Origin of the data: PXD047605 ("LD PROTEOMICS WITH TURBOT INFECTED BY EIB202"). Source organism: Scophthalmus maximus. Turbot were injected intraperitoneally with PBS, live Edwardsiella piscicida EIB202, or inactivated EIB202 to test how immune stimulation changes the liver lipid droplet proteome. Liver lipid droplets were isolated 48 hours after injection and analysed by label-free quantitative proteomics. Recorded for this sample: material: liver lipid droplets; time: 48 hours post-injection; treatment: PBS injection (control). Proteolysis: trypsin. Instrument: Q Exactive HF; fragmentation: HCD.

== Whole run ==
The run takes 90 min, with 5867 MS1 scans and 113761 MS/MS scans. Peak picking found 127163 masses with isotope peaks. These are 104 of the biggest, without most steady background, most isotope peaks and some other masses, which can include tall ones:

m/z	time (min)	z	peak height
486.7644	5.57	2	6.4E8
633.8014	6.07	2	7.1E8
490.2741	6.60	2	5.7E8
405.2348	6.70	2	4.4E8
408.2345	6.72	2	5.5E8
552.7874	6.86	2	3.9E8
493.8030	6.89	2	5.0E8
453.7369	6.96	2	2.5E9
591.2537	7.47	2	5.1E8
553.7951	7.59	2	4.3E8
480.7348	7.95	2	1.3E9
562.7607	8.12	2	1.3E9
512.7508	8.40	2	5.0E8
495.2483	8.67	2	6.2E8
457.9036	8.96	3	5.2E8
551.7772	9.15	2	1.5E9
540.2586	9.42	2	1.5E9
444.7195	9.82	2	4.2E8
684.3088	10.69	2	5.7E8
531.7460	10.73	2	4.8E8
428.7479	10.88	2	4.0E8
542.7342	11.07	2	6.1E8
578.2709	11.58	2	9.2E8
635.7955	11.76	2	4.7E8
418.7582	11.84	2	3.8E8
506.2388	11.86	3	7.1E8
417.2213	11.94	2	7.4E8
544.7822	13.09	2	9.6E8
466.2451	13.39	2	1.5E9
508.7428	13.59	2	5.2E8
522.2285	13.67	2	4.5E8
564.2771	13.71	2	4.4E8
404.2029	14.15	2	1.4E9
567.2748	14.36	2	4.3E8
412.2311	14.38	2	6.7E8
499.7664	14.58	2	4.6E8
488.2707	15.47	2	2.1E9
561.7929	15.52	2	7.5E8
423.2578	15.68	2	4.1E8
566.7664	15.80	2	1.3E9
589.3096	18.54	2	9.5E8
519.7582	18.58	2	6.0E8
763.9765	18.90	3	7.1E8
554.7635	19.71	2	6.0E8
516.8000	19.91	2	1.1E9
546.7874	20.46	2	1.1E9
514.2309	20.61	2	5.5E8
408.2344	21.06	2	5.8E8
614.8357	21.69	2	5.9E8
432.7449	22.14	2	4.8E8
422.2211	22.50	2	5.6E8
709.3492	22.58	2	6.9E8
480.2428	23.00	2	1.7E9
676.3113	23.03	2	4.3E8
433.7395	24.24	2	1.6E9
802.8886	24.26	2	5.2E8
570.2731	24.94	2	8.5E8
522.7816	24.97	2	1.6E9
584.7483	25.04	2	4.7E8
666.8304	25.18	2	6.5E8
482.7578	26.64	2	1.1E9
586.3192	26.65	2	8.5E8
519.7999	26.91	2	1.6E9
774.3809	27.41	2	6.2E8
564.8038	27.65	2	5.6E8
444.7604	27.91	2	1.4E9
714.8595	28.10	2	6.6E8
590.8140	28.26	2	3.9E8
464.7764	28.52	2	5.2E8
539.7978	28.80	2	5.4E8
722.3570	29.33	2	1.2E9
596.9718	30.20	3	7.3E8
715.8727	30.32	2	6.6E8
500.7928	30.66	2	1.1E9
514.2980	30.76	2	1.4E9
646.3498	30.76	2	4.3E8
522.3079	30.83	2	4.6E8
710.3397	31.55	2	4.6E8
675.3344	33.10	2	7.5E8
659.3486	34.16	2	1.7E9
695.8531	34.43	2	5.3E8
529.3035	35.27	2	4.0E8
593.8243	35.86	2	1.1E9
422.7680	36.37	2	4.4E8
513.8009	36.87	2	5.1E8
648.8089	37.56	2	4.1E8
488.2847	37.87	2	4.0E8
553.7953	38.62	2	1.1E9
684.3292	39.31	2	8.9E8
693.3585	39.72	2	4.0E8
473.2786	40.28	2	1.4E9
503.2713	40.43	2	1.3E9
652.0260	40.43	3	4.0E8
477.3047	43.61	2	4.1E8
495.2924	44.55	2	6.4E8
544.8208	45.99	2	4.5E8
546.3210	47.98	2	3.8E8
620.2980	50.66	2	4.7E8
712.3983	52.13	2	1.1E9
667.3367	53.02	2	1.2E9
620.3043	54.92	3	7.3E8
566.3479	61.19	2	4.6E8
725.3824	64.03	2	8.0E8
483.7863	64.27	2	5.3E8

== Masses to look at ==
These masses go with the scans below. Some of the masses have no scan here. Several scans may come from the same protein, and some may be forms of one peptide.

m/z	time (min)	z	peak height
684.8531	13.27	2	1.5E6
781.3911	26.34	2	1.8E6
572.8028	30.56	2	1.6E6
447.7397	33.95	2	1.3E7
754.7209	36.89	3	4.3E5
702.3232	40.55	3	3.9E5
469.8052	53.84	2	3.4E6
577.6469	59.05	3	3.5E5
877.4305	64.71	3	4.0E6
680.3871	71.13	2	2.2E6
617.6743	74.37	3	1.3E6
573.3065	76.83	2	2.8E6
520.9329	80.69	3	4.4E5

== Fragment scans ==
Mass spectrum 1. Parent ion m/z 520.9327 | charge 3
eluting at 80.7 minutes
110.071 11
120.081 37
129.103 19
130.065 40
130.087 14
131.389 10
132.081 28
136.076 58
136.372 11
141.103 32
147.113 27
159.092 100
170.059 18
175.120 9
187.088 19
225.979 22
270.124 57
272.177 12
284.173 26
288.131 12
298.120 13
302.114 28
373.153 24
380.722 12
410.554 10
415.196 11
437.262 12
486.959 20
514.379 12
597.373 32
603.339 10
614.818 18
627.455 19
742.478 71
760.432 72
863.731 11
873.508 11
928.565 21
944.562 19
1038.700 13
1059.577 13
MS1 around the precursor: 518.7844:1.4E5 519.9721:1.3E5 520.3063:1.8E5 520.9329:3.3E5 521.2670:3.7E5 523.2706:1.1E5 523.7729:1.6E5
Proposed sequence: EWWDAIYSLIHK (99%)
Source protein: E3 SUMO-protein ligase RanBP2 (RANBP2, A0A8D3DKU6)
Interpreted peaks: y1 147.113, y2 284.173, y5 597.373, y6 760.432, y6(2+) 380.722, y7 873.508, y7(2+) 437.262, y8 944.562, y9 1059.577, y1-H2O 129.103, y1-NH3 130.087, y10-NH3(2+) 614.818, b2-H2O 298.120, a2 288.131, int(WD) 302.114, int(WDA) 373.153, Imm-H 110.071, Imm-Y 136.076, Imm-W 159.092

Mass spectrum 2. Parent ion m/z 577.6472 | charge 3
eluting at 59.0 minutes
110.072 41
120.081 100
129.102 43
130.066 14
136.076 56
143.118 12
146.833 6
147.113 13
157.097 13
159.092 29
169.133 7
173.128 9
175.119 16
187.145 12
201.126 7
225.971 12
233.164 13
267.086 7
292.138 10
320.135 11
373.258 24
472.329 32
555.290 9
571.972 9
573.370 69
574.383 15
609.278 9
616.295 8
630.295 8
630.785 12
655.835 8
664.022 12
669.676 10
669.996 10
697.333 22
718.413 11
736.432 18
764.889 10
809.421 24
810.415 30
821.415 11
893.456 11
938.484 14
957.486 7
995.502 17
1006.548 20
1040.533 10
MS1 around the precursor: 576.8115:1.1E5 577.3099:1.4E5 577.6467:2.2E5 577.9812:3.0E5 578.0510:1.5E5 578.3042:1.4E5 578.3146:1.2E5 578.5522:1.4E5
Proposed sequence: GVLSHSLDWYTVVVR (99%)
Source protein: E3 SUMO-protein ligase RanBP2 (RANBP2, A0A8D3DKU6)
Interpreted peaks: y1 175.119, y3 373.258, y4 472.329, y5 573.370, y6 736.432, b2 157.097, b8 809.421, b9 995.502, b11(2+) 630.295, y6-H2O 718.413, a2 129.102, parent-NH3(3+) 571.972, Imm-H 110.072, Imm-Y 136.076, Imm-W 159.092

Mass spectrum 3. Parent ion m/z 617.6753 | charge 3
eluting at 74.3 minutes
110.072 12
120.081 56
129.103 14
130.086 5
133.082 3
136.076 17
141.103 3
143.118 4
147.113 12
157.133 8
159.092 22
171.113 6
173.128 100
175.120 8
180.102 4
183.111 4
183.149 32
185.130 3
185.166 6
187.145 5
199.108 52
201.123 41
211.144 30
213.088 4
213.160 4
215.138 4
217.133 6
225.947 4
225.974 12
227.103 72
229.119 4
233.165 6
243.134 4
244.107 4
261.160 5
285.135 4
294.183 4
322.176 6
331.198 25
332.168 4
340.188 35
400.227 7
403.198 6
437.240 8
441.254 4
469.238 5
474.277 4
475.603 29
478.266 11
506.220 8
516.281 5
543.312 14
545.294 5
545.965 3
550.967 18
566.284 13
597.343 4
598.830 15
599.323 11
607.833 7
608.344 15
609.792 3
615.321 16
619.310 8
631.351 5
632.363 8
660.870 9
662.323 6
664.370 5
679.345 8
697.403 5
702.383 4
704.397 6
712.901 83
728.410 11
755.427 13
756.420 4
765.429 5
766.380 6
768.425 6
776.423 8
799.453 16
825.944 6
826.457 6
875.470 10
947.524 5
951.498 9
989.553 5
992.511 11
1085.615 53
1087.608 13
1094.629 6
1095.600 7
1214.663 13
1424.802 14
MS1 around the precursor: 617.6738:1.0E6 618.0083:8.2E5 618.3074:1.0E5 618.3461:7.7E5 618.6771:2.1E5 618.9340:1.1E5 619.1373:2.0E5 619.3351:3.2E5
Proposed sequence: SIPEPLEPLFLHFPSK (99%)
Source protein: E3 SUMO-protein ligase RanBP2 (RANBP2, A0A8D3DKU6)
Interpreted peaks: y1 147.113, y3 331.198, y4 478.266, y5 615.321, y6 728.410, y7 875.470, y9 1085.615, y9(2+) 543.312, y10 1214.663, y10(2+) 607.833, y11(2+) 664.370, y12 1424.802, y12(2+) 712.901, y14(2+) 825.944, y14(3+) 550.967, b2 201.123, y1-H2O 129.103, y1-NH3 130.086, y10-H2O(2+) 598.830, y10-NH3(2+) 599.323, b2-H2O 183.111, a2 173.128, int(IP-CO) 183.149, int(PE-CO) 199.108, int(IP) 211.144, int(LE-CO) 215.138, int(PE) 227.103, int(LF-CO) 233.165, int(LE) 243.134, int(LF) 261.160, int(HF) 285.135, int(IPE-H2O) 322.176, int(IPE) 340.188, int(IPEP) 437.240, int(PEPLE) 566.284, int(PLFLHF) 755.427, Imm-H 110.072, Imm-F 120.081

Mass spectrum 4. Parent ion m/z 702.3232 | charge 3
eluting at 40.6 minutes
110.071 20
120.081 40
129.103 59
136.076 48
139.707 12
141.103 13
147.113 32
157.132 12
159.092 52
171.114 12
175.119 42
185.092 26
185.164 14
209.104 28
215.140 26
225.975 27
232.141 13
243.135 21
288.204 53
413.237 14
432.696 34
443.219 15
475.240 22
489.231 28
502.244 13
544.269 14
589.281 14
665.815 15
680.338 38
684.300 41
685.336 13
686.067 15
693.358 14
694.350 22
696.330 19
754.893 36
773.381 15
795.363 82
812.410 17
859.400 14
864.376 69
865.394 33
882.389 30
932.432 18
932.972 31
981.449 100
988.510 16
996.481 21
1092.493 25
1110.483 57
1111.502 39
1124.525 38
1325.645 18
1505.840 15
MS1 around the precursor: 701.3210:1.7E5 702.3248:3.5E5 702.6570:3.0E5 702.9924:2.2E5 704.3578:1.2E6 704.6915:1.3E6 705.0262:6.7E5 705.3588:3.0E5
Proposed sequence: AHSETTGPTLEWDNYDLR (99%)
Source protein: E3 SUMO-protein ligase RanBP2 (RANBP2, A0A8D3DKU6)
Interpreted peaks: y1 175.119, y2 288.204, y5 680.338, y6 795.363, y7 981.449, y8 1110.483, b2 209.104, b7 684.300, b9 882.389, b11 1124.525, y8-H2O 1092.493, b9-H2O 864.376, b9-H2O(2+) 432.696, b10-H2O(2+) 489.231, parent-H2O(3+) 696.330, int(TL) 215.140, int(LE) 243.135, Imm-H 110.071, Imm-Y 136.076, Imm-W 159.092

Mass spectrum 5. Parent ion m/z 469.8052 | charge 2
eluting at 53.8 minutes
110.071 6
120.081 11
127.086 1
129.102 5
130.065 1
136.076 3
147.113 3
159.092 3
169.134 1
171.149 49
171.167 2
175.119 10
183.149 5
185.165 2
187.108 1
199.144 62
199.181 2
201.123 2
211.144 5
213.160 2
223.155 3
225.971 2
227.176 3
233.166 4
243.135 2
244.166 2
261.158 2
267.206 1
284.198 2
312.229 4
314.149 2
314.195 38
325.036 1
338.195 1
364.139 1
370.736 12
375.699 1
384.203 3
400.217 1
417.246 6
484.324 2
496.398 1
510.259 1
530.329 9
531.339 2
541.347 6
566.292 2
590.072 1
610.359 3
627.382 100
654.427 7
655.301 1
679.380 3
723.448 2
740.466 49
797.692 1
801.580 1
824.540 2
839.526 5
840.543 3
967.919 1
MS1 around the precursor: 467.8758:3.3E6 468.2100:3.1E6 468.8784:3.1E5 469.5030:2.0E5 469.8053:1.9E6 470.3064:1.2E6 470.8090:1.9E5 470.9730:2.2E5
Proposed sequence: VVLPLLER (99%)
Source protein: E3 SUMO-protein ligase RanBP2 (RANBP2, A0A8D3DKU6)
Interpreted peaks: y1 175.119, y3 417.246, y4 530.329, y5 627.382, y5(2+) 314.195, y6 740.466, y6(2+) 370.736, b2 199.144, b3 312.229, y3-NH3 400.217, y5-NH3 610.359, a2 171.149, int(LP-CO) 183.149, int(VL-CO) 185.165, int(LL-CO) 199.181, int(LP) 211.144, int(VL) 213.160, int(LL) 227.176, int(LE) 243.135

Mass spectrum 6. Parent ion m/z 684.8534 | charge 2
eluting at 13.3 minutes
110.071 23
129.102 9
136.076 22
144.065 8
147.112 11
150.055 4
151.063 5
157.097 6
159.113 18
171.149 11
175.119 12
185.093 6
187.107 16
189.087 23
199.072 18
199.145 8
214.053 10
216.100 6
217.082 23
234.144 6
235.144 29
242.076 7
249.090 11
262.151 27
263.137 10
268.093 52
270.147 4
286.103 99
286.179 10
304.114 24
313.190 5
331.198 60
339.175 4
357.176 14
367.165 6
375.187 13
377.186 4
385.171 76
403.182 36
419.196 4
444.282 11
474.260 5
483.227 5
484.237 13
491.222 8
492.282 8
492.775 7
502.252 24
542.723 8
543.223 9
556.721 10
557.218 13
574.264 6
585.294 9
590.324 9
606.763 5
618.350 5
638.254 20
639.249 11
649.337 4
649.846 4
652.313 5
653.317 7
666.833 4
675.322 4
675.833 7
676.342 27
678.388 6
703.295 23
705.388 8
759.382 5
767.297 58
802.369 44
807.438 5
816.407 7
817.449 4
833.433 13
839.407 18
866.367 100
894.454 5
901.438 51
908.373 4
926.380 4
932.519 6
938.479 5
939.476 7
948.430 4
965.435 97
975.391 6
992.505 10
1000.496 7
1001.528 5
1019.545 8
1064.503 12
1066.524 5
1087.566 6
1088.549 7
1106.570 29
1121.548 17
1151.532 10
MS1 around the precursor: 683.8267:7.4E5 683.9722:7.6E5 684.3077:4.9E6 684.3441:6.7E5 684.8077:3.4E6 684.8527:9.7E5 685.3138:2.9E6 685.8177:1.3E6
Proposed sequence: YVSSVQSSSPSLK (90%)
Source protein: E3 SUMO-protein ligase RanBP2 (RANBP2, A0A8D3DKU6)
Interpreted peaks: y1 147.112, y4 444.282, y6 618.350, y7 705.388, y8 833.433, y9 932.519, y10 1019.545, y11 1106.570, b2 263.137, y1-H2O 129.102, y8-NH3 816.407, y10-H2O 1001.528, y11-H2O 1088.549, b4-H2O 419.196, a2 235.144, parent-NH3(2+) 676.342, Imm-Y 136.076
Probable second peptide in the scan: DTSVVVEM[+15.9949]DNSR (2+, m/z 684.30): y1 175.119, b2 217.082, y2 262.151, b3 304.114, b4 403.182, y4 491.222, b5 502.252, y5 638.254, y6 767.297, y7 866.367, y8 965.435, y9 1064.503, y10 1151.532

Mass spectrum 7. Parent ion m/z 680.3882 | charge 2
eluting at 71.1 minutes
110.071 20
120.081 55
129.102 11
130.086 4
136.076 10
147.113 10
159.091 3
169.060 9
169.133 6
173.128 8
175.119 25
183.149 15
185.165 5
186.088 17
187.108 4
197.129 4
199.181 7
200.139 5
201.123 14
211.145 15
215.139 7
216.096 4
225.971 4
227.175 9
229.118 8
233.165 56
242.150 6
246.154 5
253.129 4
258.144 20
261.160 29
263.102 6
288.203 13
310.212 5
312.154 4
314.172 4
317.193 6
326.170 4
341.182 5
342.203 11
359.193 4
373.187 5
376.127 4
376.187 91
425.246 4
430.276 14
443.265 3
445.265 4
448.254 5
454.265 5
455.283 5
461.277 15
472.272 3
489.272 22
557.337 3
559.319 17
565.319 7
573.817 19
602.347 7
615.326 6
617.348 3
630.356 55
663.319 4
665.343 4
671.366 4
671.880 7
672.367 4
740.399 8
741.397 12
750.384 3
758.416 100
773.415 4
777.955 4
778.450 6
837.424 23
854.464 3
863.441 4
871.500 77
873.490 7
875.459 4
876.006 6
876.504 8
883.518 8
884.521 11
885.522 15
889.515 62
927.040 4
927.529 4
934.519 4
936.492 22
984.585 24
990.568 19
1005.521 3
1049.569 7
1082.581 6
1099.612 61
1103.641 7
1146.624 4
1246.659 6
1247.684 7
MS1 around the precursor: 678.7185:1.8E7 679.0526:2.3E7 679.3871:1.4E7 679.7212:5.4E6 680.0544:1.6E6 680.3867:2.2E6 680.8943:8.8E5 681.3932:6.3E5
Proposed sequence: LFDLLQAELAAR (99%)
Source protein: E3 SUMO-protein ligase RanBP2 (RANBP2, A0A8D3DKU6)
Interpreted peaks: y1 175.119, y2 246.154, y3 317.193, y4 430.276, y5 559.319, y6 630.356, y7 758.416, y8 871.500, y9 984.585, y10 1099.612, b2 261.160, b3 376.187, b4 489.272, y7-H2O 740.399, y10-NH3 1082.581, y11-NH3(2+) 615.326, a2 233.165, a4 461.277, int(LL-CO) 199.181, int(DL-CO) 201.123, int(LL) 227.175, int(DL) 229.118, int(LQ) 242.150, int(FD) 263.102, int(AEL) 314.172, int(DLL) 342.203, Imm-F 120.081

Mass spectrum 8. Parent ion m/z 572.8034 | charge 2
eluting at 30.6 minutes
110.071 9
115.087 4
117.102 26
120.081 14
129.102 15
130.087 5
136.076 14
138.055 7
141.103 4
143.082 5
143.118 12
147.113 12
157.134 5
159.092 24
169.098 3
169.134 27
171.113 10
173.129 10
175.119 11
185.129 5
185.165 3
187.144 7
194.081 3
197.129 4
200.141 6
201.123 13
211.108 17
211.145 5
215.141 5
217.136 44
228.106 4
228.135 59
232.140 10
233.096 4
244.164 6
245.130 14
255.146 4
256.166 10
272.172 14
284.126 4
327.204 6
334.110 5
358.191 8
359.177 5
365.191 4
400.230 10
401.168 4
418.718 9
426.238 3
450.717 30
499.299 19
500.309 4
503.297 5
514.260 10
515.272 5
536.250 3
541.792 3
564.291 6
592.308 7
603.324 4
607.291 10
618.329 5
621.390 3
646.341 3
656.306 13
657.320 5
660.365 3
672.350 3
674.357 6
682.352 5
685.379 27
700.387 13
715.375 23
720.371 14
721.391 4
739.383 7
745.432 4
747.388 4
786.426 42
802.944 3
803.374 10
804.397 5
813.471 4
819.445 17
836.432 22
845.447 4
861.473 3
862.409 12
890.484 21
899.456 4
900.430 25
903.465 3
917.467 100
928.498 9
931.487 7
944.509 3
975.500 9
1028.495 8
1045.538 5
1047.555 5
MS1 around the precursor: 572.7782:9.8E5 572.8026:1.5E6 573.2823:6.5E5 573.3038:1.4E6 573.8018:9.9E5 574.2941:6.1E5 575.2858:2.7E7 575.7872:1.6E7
Proposed sequence: VQMTWVQPR (99%)
Source protein: 26S proteasome non-ATPase regulatory subunit 13 (A0A8D2ZKN0)
Interpreted peaks: y1 175.119, y2 272.172, y3 400.230, y4 499.299, y5 685.379, y6 786.426, y7 917.467, b2 228.135, b3 359.177, y2-NH3 255.146, y7-H2O 899.456, y8-NH3 1028.495, y8-H2O(2+) 514.260, b2-NH3 211.108, a2 200.141, parent-NH3(2+) 564.291, Imm-W 159.092

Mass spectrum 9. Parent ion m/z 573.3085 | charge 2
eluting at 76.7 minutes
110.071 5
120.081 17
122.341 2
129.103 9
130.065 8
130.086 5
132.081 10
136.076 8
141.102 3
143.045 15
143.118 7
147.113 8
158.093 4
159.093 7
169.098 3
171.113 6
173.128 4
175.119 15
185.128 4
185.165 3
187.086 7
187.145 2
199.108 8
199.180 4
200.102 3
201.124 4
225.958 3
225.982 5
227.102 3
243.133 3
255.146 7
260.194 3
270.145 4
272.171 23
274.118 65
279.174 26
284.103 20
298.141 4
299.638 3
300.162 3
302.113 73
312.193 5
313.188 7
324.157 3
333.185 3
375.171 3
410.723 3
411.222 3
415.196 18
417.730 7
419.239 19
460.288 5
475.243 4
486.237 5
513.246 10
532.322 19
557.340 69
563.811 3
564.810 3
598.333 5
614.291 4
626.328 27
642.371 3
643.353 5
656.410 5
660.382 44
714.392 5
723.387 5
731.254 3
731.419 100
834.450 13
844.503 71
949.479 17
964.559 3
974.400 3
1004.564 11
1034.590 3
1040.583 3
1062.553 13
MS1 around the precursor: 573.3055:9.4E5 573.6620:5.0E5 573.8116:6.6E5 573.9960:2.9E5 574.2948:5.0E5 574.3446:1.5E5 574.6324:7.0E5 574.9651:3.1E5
Proposed sequence: DWLAQLFPR (99%)
Source protein: E3 SUMO-protein ligase RanBP2 (RANBP2, A0A8D3DKU6)
Interpreted peaks: y1 175.119, y2 272.171, y3 419.239, y4 532.322, y5 660.382, y6 731.419, y7 844.503, b2 302.113, b3 415.196, b4 486.237, b5 614.291, y1-NH3 158.093, y2-NH3 255.146, y5-NH3 643.353, y6-NH3 714.392, b2-H2O 284.103, a2 274.118, int(LA) 185.128, int(AQ) 200.102, int(LAQ) 313.188, Imm-F 120.081, Imm-W 159.093
Probable second peptide in the scan: DFLHLPPEIVPATLR (3+, m/z 573.33): y4 460.288, b4 513.246, y5 557.340, b5 626.328, y6 656.410, b6 723.387, b8 949.479, b9 1062.553

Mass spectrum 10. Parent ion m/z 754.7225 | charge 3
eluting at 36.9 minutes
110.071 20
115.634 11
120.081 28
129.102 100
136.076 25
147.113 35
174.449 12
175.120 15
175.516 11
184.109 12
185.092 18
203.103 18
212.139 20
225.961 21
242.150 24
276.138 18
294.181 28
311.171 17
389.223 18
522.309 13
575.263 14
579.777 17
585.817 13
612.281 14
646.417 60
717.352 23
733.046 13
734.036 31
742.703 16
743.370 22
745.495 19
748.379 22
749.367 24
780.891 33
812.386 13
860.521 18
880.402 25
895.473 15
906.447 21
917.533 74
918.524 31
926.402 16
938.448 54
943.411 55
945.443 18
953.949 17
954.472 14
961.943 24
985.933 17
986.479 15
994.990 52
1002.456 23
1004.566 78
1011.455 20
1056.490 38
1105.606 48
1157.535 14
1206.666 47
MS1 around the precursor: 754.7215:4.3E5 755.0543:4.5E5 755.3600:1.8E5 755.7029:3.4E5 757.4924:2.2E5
Proposed sequence: IKDDDNQGGITTSGDVSSLVIK (90%)
Source protein: E3 SUMO-protein ligase RanBP2 (RANBP2, A0A8D3DKU6)
Interpreted peaks: y1 147.113, y6 646.417, y7 745.495, y8 860.521, y9 917.533, y10 1004.566, y11 1105.606, y12 1206.666, b9 943.411, b10 1056.490, b11 1157.535, y1-H2O 129.102, y20-NH3(2+) 1002.456, b9-NH3 926.402

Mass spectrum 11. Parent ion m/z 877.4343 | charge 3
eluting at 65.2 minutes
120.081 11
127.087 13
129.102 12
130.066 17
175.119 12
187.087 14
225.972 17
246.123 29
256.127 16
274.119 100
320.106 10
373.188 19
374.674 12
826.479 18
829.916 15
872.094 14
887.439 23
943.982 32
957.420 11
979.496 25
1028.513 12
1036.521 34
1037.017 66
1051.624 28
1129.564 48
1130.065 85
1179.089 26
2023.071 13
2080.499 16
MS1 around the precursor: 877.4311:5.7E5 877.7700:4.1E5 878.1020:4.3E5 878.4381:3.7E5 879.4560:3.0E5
Proposed sequence: SWVWNAIDYADEEPKPEQLAIR (90%)
Source protein: E3 SUMO-protein ligase RanBP2 (RANBP2, A0A8D3DKU6)
Interpreted peaks: y1 175.119, y7 826.479, y9 1051.624, y14(2+) 829.916, y15(2+) 887.439, y16(2+) 943.982, y17(2+) 979.496, y18(2+) 1036.521, y19(2+) 1129.564, y20(2+) 1179.089, b2 274.119, b3 373.188, a2 246.123, y18(2+) M+1 1037.017, y19(2+) M+1 1130.065

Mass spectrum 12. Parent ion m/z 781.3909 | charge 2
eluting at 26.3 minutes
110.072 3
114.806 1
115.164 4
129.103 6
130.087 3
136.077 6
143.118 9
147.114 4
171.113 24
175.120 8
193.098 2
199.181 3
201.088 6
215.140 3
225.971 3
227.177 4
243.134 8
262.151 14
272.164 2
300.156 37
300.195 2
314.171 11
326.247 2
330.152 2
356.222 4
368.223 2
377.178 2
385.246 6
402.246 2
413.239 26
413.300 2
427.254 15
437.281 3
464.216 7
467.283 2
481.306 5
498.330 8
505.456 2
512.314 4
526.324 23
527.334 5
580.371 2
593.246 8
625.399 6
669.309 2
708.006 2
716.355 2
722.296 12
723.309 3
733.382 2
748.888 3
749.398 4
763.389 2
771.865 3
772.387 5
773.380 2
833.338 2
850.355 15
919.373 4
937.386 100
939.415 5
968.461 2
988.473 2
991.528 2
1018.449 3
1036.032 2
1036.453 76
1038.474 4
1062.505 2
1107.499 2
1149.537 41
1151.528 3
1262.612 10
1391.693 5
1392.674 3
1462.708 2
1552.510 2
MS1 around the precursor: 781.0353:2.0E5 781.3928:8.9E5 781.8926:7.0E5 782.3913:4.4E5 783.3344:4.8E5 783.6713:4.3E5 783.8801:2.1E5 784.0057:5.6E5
Proposed sequence: VAELLVSQEESDSR (99%)
Source protein: E3 SUMO-protein ligase RanBP2 (RANBP2, A0A8D3DKU6)
Interpreted peaks: y1 175.120, y2 262.151, y3 377.178, y4 464.216, y6 722.296, y7 850.355, y8 937.386, y9 1036.453, y10 1149.537, y11 1262.612, y13 1462.708, b2 171.113, b3 300.156, b4 413.239, b5 526.324, b6 625.399, y8-H2O 919.373, y9-H2O 1018.449, a2 143.118, a3 272.164, a4 385.246, a5 498.330, parent-H2O(2+) 772.387, int(LL-CO) 199.181, int(AE) 201.088, int(EL-CO) 215.140, int(LL) 227.177, int(EL) 243.134, int(AEL) 314.171, int(LLV) 326.247, int(AELL) 427.254

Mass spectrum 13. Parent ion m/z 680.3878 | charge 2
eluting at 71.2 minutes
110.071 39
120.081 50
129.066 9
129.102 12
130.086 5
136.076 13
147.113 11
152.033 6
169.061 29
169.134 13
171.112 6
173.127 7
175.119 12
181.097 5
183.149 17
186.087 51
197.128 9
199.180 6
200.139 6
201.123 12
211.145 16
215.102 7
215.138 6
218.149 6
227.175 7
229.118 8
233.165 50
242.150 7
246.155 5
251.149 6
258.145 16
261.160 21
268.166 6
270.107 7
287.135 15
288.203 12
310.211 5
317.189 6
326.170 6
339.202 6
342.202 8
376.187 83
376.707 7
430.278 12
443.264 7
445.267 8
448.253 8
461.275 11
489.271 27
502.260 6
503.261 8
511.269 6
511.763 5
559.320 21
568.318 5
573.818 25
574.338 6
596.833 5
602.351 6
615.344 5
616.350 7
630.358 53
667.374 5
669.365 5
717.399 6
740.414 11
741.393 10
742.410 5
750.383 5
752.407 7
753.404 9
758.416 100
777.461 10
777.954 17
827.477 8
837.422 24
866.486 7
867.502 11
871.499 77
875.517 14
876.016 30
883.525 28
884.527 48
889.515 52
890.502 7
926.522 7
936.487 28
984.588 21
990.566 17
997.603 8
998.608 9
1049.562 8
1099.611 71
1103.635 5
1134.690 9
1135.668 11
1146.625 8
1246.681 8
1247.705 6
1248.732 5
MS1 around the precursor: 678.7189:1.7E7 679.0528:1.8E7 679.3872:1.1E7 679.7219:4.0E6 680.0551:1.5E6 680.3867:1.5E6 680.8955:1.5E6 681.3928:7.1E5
Same precursor as scan 7 and at about the same time. Recurring here: that scan's y2, y4, y5, y6, y7, y8, y9 and y10.
Proposed sequence: LFDLLQAELAAR (99%)
Source protein: E3 SUMO-protein ligase RanBP2 (RANBP2, A0A8D3DKU6)
Interpreted peaks: y1 175.119, y2 246.155, y4 430.278, y5 559.320, y6 630.358, y7 758.416, y8 871.499, y9 984.588, y10 1099.611, y11 1246.681, b2 261.160, b3 376.187, b4 489.271, b5 602.351, y7-NH3 741.393, a2 233.165, a4 461.275, int(LL-CO) 199.180, int(DL-CO) 201.123, int(LL) 227.175, int(DL) 229.118, int(LQ) 242.150, int(DLL) 342.202, Imm-F 120.081

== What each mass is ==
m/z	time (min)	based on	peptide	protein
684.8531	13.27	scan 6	YVSSVQSSSPSLK	RANBP2
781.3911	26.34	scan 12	VAELLVSQEESDSR	RANBP2
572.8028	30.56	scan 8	VQMTWVQPR	26S proteasome non-ATPase regulatory subunit 13 (A0A8D2ZKN0)
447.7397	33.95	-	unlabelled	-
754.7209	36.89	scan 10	IKDDDNQGGITTSGDVSSLVIK	RANBP2
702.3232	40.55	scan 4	AHSETTGPTLEWDNYDLR	RANBP2
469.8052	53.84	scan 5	VVLPLLER	RANBP2
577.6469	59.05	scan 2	GVLSHSLDWYTVVVR	RANBP2
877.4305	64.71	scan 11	SWVWNAIDYADEEPKPEQLAIR	RANBP2
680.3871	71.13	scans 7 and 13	LFDLLQAELAAR	RANBP2
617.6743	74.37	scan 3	SIPEPLEPLFLHFPSK	RANBP2
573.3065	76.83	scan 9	DWLAQLFPR	RANBP2
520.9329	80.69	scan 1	EWWDAIYSLIHK	RANBP2

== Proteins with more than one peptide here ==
- Scans 1, 2, 3, 4, 5, 6, 7, 9, 10, 11, 12 and 13: 11 peptides of E3 SUMO-protein ligase RanBP2 (RANBP2, A0A8D3DKU6). These scans cover residues 11-23, 100-113, 150-161, 195-209, 456-464, 537-548, 615-622, 628-643, 1276-1297 and 2041-2080 of its 3068 residues.